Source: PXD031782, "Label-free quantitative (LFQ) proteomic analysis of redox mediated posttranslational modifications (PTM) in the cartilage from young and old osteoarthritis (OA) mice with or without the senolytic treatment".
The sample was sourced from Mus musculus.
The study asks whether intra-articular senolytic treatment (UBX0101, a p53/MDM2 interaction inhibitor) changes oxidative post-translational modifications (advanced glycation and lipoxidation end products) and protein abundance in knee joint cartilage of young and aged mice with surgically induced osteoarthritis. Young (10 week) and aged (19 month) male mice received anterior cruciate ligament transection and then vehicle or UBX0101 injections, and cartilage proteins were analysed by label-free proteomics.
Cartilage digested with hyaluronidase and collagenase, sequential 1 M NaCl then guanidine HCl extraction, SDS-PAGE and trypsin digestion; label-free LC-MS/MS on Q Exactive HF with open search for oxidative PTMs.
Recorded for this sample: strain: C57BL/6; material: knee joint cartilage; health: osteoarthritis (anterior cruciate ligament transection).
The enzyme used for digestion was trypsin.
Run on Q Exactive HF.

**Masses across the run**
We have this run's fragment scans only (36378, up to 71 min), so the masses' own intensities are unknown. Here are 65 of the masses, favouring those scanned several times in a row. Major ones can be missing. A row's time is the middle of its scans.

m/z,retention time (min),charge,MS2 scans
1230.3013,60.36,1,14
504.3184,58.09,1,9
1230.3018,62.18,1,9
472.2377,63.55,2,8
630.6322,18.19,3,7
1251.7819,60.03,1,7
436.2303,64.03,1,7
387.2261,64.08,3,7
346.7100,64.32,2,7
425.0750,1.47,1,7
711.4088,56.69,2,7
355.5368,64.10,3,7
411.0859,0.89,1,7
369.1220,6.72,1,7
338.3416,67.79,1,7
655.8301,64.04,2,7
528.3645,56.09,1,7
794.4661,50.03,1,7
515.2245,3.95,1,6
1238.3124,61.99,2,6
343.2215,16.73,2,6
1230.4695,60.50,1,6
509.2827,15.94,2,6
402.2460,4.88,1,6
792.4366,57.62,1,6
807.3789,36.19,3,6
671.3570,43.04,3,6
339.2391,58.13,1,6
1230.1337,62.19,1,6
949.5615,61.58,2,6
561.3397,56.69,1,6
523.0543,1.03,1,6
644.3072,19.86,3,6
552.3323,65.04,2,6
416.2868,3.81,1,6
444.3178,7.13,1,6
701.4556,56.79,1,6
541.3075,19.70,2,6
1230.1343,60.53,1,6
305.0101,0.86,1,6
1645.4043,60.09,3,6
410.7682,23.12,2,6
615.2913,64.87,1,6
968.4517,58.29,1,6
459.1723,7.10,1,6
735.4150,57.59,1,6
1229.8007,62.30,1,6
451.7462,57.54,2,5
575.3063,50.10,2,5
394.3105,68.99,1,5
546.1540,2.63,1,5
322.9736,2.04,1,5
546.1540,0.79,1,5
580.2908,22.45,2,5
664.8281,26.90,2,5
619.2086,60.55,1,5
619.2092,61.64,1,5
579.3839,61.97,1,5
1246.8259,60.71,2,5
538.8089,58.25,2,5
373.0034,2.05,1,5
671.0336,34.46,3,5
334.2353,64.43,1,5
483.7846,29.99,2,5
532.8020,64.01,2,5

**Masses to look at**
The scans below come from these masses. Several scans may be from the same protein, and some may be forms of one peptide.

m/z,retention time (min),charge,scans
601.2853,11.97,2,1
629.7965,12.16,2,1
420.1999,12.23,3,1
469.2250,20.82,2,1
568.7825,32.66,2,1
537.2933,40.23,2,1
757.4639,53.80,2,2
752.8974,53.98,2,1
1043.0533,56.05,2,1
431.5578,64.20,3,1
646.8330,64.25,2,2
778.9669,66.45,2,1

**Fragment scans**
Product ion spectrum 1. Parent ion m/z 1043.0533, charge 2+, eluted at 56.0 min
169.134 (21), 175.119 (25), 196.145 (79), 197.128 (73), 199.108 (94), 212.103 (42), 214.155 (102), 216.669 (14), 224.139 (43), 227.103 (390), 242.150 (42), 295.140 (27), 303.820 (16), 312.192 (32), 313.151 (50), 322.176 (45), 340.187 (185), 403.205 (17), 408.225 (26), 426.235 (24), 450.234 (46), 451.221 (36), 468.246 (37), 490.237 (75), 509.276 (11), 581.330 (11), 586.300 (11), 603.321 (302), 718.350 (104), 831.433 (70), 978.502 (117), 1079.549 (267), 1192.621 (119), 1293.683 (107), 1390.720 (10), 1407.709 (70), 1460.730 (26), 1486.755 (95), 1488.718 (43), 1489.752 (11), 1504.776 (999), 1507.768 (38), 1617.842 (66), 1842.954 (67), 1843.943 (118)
Matches:
1. QLPELPNTLTFIDISNNR	0.99
From: Epiphycan (Epyc, P70186)
Interpreted peaks:
- 175.119: y1
- 403.205: y3
- 490.237: y4
- 603.321: y5
- 718.350: y6
- 831.433: y7
- 978.502: y8
- 1079.549: y9
- 1293.683: y11
- 1504.776: y13
- 1843.943: y16
- 242.150: b2
- 468.246: b4
- 581.330: b5
- 586.300: y5-17
- 1486.755: y13-18
- 224.139: b2-18
- 322.176: b3-17
- 450.234: b4-18
- 451.221: b4-17
- 214.155: a2
- 199.108: int PE-28
- 212.103: int PN
- 227.103: int PE
- 295.140: int PNT-18
- 313.151: int PNT
- 340.187: int LPE
- 426.235: int LPNT

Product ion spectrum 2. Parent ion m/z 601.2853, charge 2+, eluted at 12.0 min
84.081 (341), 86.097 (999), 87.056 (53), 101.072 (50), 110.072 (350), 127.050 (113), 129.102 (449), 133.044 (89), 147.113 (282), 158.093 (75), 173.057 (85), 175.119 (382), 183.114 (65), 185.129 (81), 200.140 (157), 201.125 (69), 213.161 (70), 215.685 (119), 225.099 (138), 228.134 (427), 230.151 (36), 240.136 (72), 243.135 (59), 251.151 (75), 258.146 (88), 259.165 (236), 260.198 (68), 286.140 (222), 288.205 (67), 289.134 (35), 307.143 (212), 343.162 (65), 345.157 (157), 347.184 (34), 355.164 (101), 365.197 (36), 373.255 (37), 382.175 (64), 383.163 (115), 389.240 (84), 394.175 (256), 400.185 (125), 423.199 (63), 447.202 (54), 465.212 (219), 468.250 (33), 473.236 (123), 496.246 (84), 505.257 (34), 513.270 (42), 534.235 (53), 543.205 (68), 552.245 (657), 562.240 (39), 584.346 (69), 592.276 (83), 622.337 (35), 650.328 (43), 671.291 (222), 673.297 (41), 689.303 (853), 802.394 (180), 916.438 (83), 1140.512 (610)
Matches:
1. GDLNIHSASC(+57.02)K	0.99
From: Chitinase-like protein 3 (Chil3, O35744)
Interpreted peaks:
- 147.113: y1
- 307.143: y2
- 394.175: y3
- 465.212: y4
- 552.245: y5
- 689.303: y6
- 345.157: y6(2+)
- 802.394: y7
- 916.438: y8
- 173.057: b2
- 286.140: b3
- 400.185: b4
- 513.270: b5
- 650.328: b6
- 129.102: y1-18
- 289.134: y2-18
- 447.202: y4-18
- 534.235: y5-18
- 671.291: y6-18
- 382.175: b4-18
- 383.163: b4-17
- 496.246: b5-17
- 258.146: a3
- 622.337: a6
- 592.276: precursor-18(2+)
- 200.140: int LN-28
- 225.099: int HS
- 228.134: int LN
- 251.151: int IH
- 343.162: int DLN
- 84.081: imm K-17
- 86.097: imm L/I
- 87.056: imm N
- 110.072: imm H
- 133.044: imm C(cam)

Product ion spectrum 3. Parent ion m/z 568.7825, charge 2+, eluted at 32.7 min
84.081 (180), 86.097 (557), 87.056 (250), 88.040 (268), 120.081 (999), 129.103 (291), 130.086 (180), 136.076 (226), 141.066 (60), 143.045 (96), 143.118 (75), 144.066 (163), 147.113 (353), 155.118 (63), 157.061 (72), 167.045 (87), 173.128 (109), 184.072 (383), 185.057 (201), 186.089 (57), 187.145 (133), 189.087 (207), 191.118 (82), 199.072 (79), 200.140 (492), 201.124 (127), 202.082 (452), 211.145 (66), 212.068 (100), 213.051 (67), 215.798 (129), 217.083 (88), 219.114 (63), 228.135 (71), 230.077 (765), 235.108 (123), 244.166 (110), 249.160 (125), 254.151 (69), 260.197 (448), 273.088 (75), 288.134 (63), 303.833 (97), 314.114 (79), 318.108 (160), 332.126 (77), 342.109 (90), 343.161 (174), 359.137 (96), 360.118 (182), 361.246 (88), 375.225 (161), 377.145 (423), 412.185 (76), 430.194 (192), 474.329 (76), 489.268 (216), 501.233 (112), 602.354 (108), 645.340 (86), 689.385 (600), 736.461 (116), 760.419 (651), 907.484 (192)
Matches:
1. NDFASLNDLK	0.99
From: Epiphycan (Epyc, P70186)
Interpreted peaks:
- 147.113: y1
- 260.197: y2
- 375.225: y3
- 489.268: y4
- 602.354: y5
- 689.385: y6
- 760.419: y7
- 907.484: y8
- 230.077: b2
- 377.145: b3
- 129.103: y1-18
- 130.086: y1-17
- 212.068: b2-18
- 213.051: b2-17
- 359.137: b3-18
- 360.118: b3-17
- 87.056: a1
- 202.082: a2
- 173.128: int SL-28
- 191.118: int FA-28
- 200.140: int LN-28
- 201.124: int SL
- 219.114: int FA
- 228.135: int LN
- 343.161: int LND
- 430.194: int SLND
- 84.081: imm K-17
- 86.097: imm L/I
- 88.040: imm D
- 120.081: imm F

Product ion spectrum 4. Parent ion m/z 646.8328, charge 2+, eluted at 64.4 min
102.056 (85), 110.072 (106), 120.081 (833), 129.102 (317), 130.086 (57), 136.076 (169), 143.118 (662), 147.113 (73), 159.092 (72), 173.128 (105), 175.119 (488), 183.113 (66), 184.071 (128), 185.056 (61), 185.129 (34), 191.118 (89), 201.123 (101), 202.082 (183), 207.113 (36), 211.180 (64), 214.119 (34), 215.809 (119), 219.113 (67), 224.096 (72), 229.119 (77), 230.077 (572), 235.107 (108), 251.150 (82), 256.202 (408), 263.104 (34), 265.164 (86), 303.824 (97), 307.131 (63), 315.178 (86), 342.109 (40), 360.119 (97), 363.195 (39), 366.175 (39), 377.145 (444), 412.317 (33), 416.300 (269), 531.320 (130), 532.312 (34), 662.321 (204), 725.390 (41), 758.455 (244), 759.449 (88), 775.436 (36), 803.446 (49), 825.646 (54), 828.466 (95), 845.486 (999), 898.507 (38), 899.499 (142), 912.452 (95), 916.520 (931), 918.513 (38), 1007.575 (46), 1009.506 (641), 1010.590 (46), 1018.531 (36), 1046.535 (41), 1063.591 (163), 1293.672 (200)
Against scan 3, the neutral mass is about 156.10 Da heavier. The peaks in common include scan 3's b2 and b3. Shifted by that mass: scan 3's y2 to 416.300 (y3 here), y3 to 531.320 (y4 here), y5 to 758.455 (y6 here), y6 to 845.486 (y7 here), y7 to 916.520 (y8 here).
Matches:
1. NDFASLNDLKR	0.99
From: Epiphycan (Epyc, P70186)
Interpreted peaks:
- 175.119: y1
- 416.300: y3
- 531.320: y4
- 758.455: y6
- 845.486: y7
- 916.520: y8
- 1063.591: y9
- 230.077: b2
- 377.145: b3
- 828.466: y7-17
- 898.507: y8-18
- 899.499: y8-17
- 360.119: b3-17
- 202.082: a2
- 173.128: int SL-28
- 183.113: int SL-18
- 191.118: int FA-28
- 201.123: int SL
- 219.113: int FA
- 229.119: int DL
- 235.107: int DF-28
- 263.104: int DF
- 120.081: imm F

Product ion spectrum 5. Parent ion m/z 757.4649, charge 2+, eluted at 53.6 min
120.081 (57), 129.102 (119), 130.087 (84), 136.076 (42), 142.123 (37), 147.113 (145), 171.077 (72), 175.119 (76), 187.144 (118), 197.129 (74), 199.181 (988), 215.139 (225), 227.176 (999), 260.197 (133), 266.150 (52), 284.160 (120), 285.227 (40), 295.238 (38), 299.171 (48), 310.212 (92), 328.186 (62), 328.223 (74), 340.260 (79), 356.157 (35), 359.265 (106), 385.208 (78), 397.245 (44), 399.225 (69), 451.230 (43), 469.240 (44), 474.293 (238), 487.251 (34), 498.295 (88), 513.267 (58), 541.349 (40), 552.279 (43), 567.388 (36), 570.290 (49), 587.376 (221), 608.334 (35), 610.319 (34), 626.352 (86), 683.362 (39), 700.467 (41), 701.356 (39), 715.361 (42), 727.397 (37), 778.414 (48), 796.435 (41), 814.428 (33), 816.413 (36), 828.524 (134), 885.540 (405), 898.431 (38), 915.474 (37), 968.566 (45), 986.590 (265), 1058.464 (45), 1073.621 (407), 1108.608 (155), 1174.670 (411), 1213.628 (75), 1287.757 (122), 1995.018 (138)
Matches:
1. LLLTSTGAGIIDVIK	0.99
From: Chitinase-like protein 3 (Chil3, O35744)
Interpreted peaks:
- 147.113: y1
- 260.197: y2
- 359.265: y3
- 474.293: y4
- 587.376: y5
- 700.467: y6
- 828.524: y8
- 885.540: y9
- 986.590: y10
- 1073.621: y11
- 1174.670: y12
- 1287.757: y13
- 227.176: b2
- 340.260: b3
- 129.102: y1-18
- 130.087: y1-17
- 199.181: a2
- 187.144: int LT-28
- 197.129: int LT-18
- 215.139: int LT
- 299.171: int GAGI
- 310.212: int LLT-18
- 328.186: int IDV
- 328.223: int LLT
- 399.225: int GIID

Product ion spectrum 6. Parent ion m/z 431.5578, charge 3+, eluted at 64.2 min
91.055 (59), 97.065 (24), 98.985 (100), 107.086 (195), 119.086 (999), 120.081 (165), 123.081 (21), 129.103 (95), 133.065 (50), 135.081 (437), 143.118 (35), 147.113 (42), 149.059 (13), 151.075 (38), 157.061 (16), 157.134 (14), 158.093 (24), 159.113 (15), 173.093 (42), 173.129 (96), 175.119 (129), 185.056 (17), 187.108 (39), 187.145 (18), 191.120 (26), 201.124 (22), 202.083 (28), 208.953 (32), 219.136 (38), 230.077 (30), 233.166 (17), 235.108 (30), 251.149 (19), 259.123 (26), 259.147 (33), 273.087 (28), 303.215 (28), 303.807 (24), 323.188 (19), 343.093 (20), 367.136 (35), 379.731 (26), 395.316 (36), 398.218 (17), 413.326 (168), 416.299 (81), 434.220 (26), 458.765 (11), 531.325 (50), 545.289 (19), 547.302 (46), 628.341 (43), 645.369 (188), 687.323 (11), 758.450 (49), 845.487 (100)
Same neutral mass as scan 4, at another charge and at about the same time. The peaks in common include that scan's b2, y1, y3, y4, y6 and y7.
Matches:
1. NDFASLNDLKR	0.99
From: Epiphycan (Epyc, P70186)
Interpreted peaks:
- 175.119: y1
- 303.215: y2
- 416.299: y3
- 531.325: y4
- 645.369: y5
- 323.188: y5(2+)
- 758.450: y6
- 379.731: y6(2+)
- 845.487: y7
- 458.765: y8(2+)
- 230.077: b2
- 158.093: y1-17
- 628.341: y5-17
- 202.083: a2
- 120.081: imm F

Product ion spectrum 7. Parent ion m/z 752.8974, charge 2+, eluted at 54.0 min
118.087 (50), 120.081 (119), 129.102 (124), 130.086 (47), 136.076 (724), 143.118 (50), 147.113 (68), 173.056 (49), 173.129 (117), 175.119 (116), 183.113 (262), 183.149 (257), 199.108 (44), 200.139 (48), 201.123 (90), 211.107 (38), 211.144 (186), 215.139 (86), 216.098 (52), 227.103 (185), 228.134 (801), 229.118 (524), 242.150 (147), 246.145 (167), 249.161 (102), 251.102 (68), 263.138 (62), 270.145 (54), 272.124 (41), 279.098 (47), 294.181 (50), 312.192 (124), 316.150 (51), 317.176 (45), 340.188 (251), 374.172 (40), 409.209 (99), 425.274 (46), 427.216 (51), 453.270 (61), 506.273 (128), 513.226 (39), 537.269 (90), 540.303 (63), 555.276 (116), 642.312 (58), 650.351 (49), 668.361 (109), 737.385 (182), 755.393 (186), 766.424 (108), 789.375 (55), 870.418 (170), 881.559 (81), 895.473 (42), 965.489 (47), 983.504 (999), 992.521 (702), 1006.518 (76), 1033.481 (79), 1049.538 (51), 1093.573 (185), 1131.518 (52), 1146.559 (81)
Matches:
1. IPELSQSLDYIQV	0.99
From: Chitinase-like protein 3 (Chil3, O35744) (or a close relative)
Interpreted peaks:
- 118.087: y1
- 246.145: y2
- 965.489: y8
- 211.144: b2
- 340.188: b3
- 453.270: b4
- 540.303: b5
- 668.361: b6
- 755.393: b7
- 983.504: b9
- 1146.559: b10
- 228.134: y2-18
- 229.118: y2-17
- 650.351: b6-18
- 737.385: b7-18
- 183.149: a2
- 312.192: a3
- 425.274: a4
- 173.129: int LS-28
- 183.113: int LS-18
- 199.108: int PE-28
- 201.123: int LS
- 216.098: int SQ
- 227.103: int PE
- 242.150: int IQ
- 251.102: int DY-28
- 279.098: int DY
- 316.150: int SLD
- 427.216: int PELS
- 555.276: int PELSQ
- 642.312: int PELSQS
- 136.076: imm Y

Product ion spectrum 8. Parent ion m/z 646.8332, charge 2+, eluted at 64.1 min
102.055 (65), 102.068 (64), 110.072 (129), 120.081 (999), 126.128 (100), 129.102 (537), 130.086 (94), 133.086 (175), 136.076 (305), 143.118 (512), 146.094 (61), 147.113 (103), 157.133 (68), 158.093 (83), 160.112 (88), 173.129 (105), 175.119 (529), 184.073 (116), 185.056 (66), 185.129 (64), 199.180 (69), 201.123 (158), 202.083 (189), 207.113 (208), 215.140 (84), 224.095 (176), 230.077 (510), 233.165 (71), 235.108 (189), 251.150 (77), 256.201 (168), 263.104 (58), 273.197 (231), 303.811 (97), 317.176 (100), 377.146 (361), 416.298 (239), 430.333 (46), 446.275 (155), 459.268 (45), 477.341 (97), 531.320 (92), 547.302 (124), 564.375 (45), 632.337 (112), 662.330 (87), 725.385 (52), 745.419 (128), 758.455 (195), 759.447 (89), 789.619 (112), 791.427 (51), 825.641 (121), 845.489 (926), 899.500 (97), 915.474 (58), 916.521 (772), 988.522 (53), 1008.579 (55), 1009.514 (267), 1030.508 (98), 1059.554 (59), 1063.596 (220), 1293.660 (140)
Same neutral mass as scan 6, in a different charge state and at about the same time. Recurring here: that scan's b2, y1, y3, y4, y6 and y7.
Matches:
1. NDFASLNDLKR	0.99
From: Epiphycan (Epyc, P70186)
Interpreted peaks:
- 175.119: y1
- 416.298: y3
- 531.320: y4
- 758.455: y6
- 845.489: y7
- 916.521: y8
- 1063.596: y9
- 230.077: b2
- 377.146: b3
- 158.093: y1-17
- 899.500: y8-17
- 202.083: a2
- 173.129: int SL-28
- 201.123: int SL
- 235.108: int DF-28
- 263.104: int DF
- 120.081: imm F

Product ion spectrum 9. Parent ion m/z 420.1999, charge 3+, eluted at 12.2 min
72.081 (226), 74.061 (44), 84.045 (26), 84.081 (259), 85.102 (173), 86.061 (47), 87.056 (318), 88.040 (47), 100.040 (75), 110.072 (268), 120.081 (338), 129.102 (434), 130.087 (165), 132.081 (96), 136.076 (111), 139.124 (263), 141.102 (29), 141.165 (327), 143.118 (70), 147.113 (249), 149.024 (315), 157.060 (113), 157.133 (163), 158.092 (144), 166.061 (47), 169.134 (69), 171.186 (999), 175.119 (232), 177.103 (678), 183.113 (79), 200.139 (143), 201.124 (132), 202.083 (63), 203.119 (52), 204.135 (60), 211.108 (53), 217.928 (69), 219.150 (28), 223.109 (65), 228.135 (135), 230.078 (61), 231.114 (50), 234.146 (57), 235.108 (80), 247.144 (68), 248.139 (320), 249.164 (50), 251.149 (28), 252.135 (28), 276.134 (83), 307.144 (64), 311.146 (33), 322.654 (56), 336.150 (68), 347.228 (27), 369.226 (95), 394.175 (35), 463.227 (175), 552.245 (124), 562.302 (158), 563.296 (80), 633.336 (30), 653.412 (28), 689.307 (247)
Against scan 2, this peptide measures about 57.02 Da heavier. Recurring here: that scan's y1, y2, y3, y5 and y6. Moved by the same mass: that scan's b2 to 230.078.
Matches:
1. (+57.02)-GDLNIHSASC(+57.02)K	0.70
2. other	0.30
From: Chitinase-like protein 3 (Chil3, O35744), if the peptide is right
Interpreted peaks:
- 147.113: y1
- 74.061: y1(2+)
- 307.144: y2
- 394.175: y3
- 552.245: y5
- 689.307: y6
- 230.078: b2
- 129.102: y1-18
- 130.087: y1-17
- 336.150: y6-18(2+)
- 87.056: a1
- 202.083: a2
- 84.081: imm K-17
- 88.040: imm D
- 110.072: imm H

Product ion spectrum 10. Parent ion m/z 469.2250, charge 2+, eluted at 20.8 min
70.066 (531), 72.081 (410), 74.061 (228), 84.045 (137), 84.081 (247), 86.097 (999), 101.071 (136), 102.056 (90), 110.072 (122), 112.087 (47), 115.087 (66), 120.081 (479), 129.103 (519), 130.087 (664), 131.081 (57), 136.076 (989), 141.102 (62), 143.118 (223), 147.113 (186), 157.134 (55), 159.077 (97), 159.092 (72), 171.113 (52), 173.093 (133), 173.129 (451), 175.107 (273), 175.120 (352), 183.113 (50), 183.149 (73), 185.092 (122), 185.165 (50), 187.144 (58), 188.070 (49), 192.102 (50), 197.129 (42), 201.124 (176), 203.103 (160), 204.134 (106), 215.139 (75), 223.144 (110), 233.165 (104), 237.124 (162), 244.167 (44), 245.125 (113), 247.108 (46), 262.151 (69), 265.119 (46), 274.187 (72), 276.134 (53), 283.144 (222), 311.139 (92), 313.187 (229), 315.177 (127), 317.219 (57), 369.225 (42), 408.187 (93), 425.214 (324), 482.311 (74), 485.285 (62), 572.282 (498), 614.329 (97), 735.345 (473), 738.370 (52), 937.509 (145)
Matches:
1. TTYFYSR	0.99
From: Epiphycan (Epyc, P70186)
Interpreted peaks:
- 175.120: y1
- 262.151: y2
- 425.214: y3
- 572.282: y4
- 735.345: y5
- 203.103: b2
- 245.125: y2-17
- 408.187: y3-17
- 185.092: b2-18
- 74.061: a1
- 175.107: a2
- 112.087: imm R-17
- 120.081: imm F
- 136.076: imm Y

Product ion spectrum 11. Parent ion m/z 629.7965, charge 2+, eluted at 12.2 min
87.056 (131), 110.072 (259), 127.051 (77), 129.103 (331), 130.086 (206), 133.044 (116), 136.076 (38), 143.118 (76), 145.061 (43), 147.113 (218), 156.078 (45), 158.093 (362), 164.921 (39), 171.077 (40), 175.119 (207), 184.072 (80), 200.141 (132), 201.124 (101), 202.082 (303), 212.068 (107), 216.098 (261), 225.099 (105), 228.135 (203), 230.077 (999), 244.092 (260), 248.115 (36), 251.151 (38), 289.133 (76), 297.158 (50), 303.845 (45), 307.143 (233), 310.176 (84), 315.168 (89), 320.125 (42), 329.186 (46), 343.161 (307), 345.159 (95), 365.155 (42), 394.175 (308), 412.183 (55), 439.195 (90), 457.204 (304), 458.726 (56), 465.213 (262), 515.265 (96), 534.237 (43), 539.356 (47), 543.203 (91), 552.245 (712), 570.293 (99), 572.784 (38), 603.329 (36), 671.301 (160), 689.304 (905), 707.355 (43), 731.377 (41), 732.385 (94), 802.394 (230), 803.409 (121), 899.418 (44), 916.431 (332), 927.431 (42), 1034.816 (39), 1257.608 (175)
Against scan 2, the neutral mass is about 57.02 Da heavier. The peaks in common include that scan's y2, y3, y4, y5, y6, y6(2+), y7 and y8. Shifted by that mass: scan 2's b2 to 230.077, b3 to 343.161, b4 to 457.204, b5 to 570.293, b6 to 707.355.
Matches:
1. (+57.02)-GDLNIHSASC(+57.02)K	0.90
From: Chitinase-like protein 3 (Chil3, O35744)
Interpreted peaks:
- 147.113: y1
- 307.143: y2
- 394.175: y3
- 465.213: y4
- 552.245: y5
- 689.304: y6
- 345.159: y6(2+)
- 802.394: y7
- 916.431: y8
- 458.726: y8(2+)
- 515.265: y9(2+)
- 572.784: y10(2+)
- 230.077: b2
- 343.161: b3
- 457.204: b4
- 570.293: b5
- 707.355: b6
- 129.103: y1-18
- 130.086: y1-17
- 289.133: y2-18
- 534.237: y5-18
- 671.301: y6-18
- 899.418: y8-17
- 212.068: b2-18
- 439.195: b4-18
- 87.056: a1
- 202.082: a2
- 315.168: a3
- 200.141: int LN-28
- 225.099: int HS
- 228.135: int LN
- 251.151: int IH
- 110.072: imm H
- 133.044: imm C(cam)

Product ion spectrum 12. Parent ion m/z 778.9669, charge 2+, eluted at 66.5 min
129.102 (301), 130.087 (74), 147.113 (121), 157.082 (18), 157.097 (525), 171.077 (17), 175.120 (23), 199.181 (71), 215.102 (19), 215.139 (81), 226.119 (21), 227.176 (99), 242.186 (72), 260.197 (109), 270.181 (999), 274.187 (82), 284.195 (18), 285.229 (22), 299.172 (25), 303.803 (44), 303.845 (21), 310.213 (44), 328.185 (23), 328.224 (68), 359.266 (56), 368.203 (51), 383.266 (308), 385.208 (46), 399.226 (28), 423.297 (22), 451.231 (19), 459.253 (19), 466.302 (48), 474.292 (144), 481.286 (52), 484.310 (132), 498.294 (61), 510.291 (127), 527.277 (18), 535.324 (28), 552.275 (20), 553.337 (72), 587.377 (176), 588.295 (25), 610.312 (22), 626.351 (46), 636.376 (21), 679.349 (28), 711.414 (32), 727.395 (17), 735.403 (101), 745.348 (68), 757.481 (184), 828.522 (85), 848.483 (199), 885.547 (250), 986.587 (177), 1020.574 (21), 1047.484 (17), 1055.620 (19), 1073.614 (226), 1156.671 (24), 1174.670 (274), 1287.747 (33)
Compared with scan 5, this peptide measures about 43.00 Da heavier. Shared peaks include scan 5's y4, y5, y8, y9, y10, y11, y12 and y13. Shifted by that mass: scan 5's b2 to 270.181, b3 to 383.266.
Matches:
1. (+43.01)-LLLTSTGAGIIDVIK	0.90
From: Chitinase-like protein 3 (Chil3, O35744)
Interpreted peaks:
- 147.113: y1
- 260.197: y2
- 359.266: y3
- 474.292: y4
- 587.377: y5
- 757.481: y7
- 828.522: y8
- 885.547: y9
- 986.587: y10
- 1073.614: y11
- 1174.670: y12
- 1287.747: y13
- 157.097: b1
- 270.181: b2
- 383.266: b3
- 484.310: b4
- 130.087: y1-17
- 466.302: b4-18
- 553.337: b5-18
- 129.102: a1
- 242.186: a2
- 199.181: int LL-28
- 215.102: int DV
- 215.139: int LT
- 227.176: int LL
- 284.195: int GII
- 299.172: int GAGI
- 310.213: int LLT-18
- 328.185: int IDV
- 328.224: int LLT
- 399.226: int GIID

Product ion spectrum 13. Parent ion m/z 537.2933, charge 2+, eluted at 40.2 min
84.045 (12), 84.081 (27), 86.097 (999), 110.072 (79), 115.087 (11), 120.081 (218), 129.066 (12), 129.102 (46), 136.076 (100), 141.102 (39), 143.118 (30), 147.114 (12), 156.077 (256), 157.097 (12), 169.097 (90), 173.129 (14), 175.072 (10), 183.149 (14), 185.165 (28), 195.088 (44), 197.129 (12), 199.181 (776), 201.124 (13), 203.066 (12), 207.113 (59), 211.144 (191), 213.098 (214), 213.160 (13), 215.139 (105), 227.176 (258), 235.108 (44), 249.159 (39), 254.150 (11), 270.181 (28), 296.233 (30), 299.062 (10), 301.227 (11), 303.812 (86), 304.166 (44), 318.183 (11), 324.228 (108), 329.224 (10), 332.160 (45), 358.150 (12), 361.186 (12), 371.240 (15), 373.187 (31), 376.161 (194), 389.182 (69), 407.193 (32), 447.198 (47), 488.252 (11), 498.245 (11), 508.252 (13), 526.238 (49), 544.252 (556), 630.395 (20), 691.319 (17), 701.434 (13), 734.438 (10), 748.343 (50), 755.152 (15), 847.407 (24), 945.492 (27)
Matches:
1. LIVGFPAYGH	0.99
From: Chitinase-like protein 3 (Chil3, O35744) (or a close relative)
Interpreted peaks:
- 156.077: y1
- 213.098: y2
- 376.161: y3
- 447.198: y4
- 544.252: y5
- 691.319: y6
- 748.343: y7
- 847.407: y8
- 227.176: b2
- 195.088: y2-18
- 358.150: y3-18
- 199.181: a2
- 129.102: int VG-28
- 141.102: int PA-28
- 157.097: int VG
- 169.097: int PA
- 185.165: int IV-28
- 207.113: int AY-28
- 213.160: int IV
- 235.108: int AY
- 270.181: int IVG
- 304.166: int VGF
- 332.160: int PAY
- 373.187: int GFPA
- 389.182: int PAYG
- 86.097: imm L/I
- 110.072: imm H
- 120.081: imm F
- 136.076: imm Y

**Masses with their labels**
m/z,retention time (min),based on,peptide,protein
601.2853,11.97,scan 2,GDLNIHSASC(+57.02)K,Chil3
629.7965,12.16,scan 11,(+57.02)-GDLNIHSASC(+57.02)K,Chil3
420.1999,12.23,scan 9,(+57.02)-GDLNIHSASC(+57.02)K (uncertain),"Chil3, if the peptide is right"
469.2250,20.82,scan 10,TTYFYSR,Epyc
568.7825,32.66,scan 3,NDFASLNDLK,Epyc
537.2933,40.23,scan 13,LIVGFPAYGH,Chil3 (or a close relative)
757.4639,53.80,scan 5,LLLTSTGAGIIDVIK,Chil3
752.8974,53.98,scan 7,IPELSQSLDYIQV,Chil3 (or a close relative)
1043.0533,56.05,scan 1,QLPELPNTLTFIDISNNR,Epyc
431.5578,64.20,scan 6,NDFASLNDLKR,Epyc
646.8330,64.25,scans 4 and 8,NDFASLNDLKR,Epyc
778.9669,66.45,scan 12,(+43.01)-LLLTSTGAGIIDVIK,Chil3

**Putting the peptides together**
- Scans 1, 3, 4, 6, 8 and 10: 4 peptides of Epiphycan (Epyc, P70186). These scans cover residues 145-151, 161-171 and 205-222 of its 322 residues.
- Scans 2, 5, 7, 11, 12 and 13: 4 peptides of Chitinase-like protein 3 (Chil3, O35744). These scans cover residues 178-192, 197-209, 260-269 and 385-395 of its 398 residues. 2 of the peptides could also come from a close relative. Scan 9 may belong here too.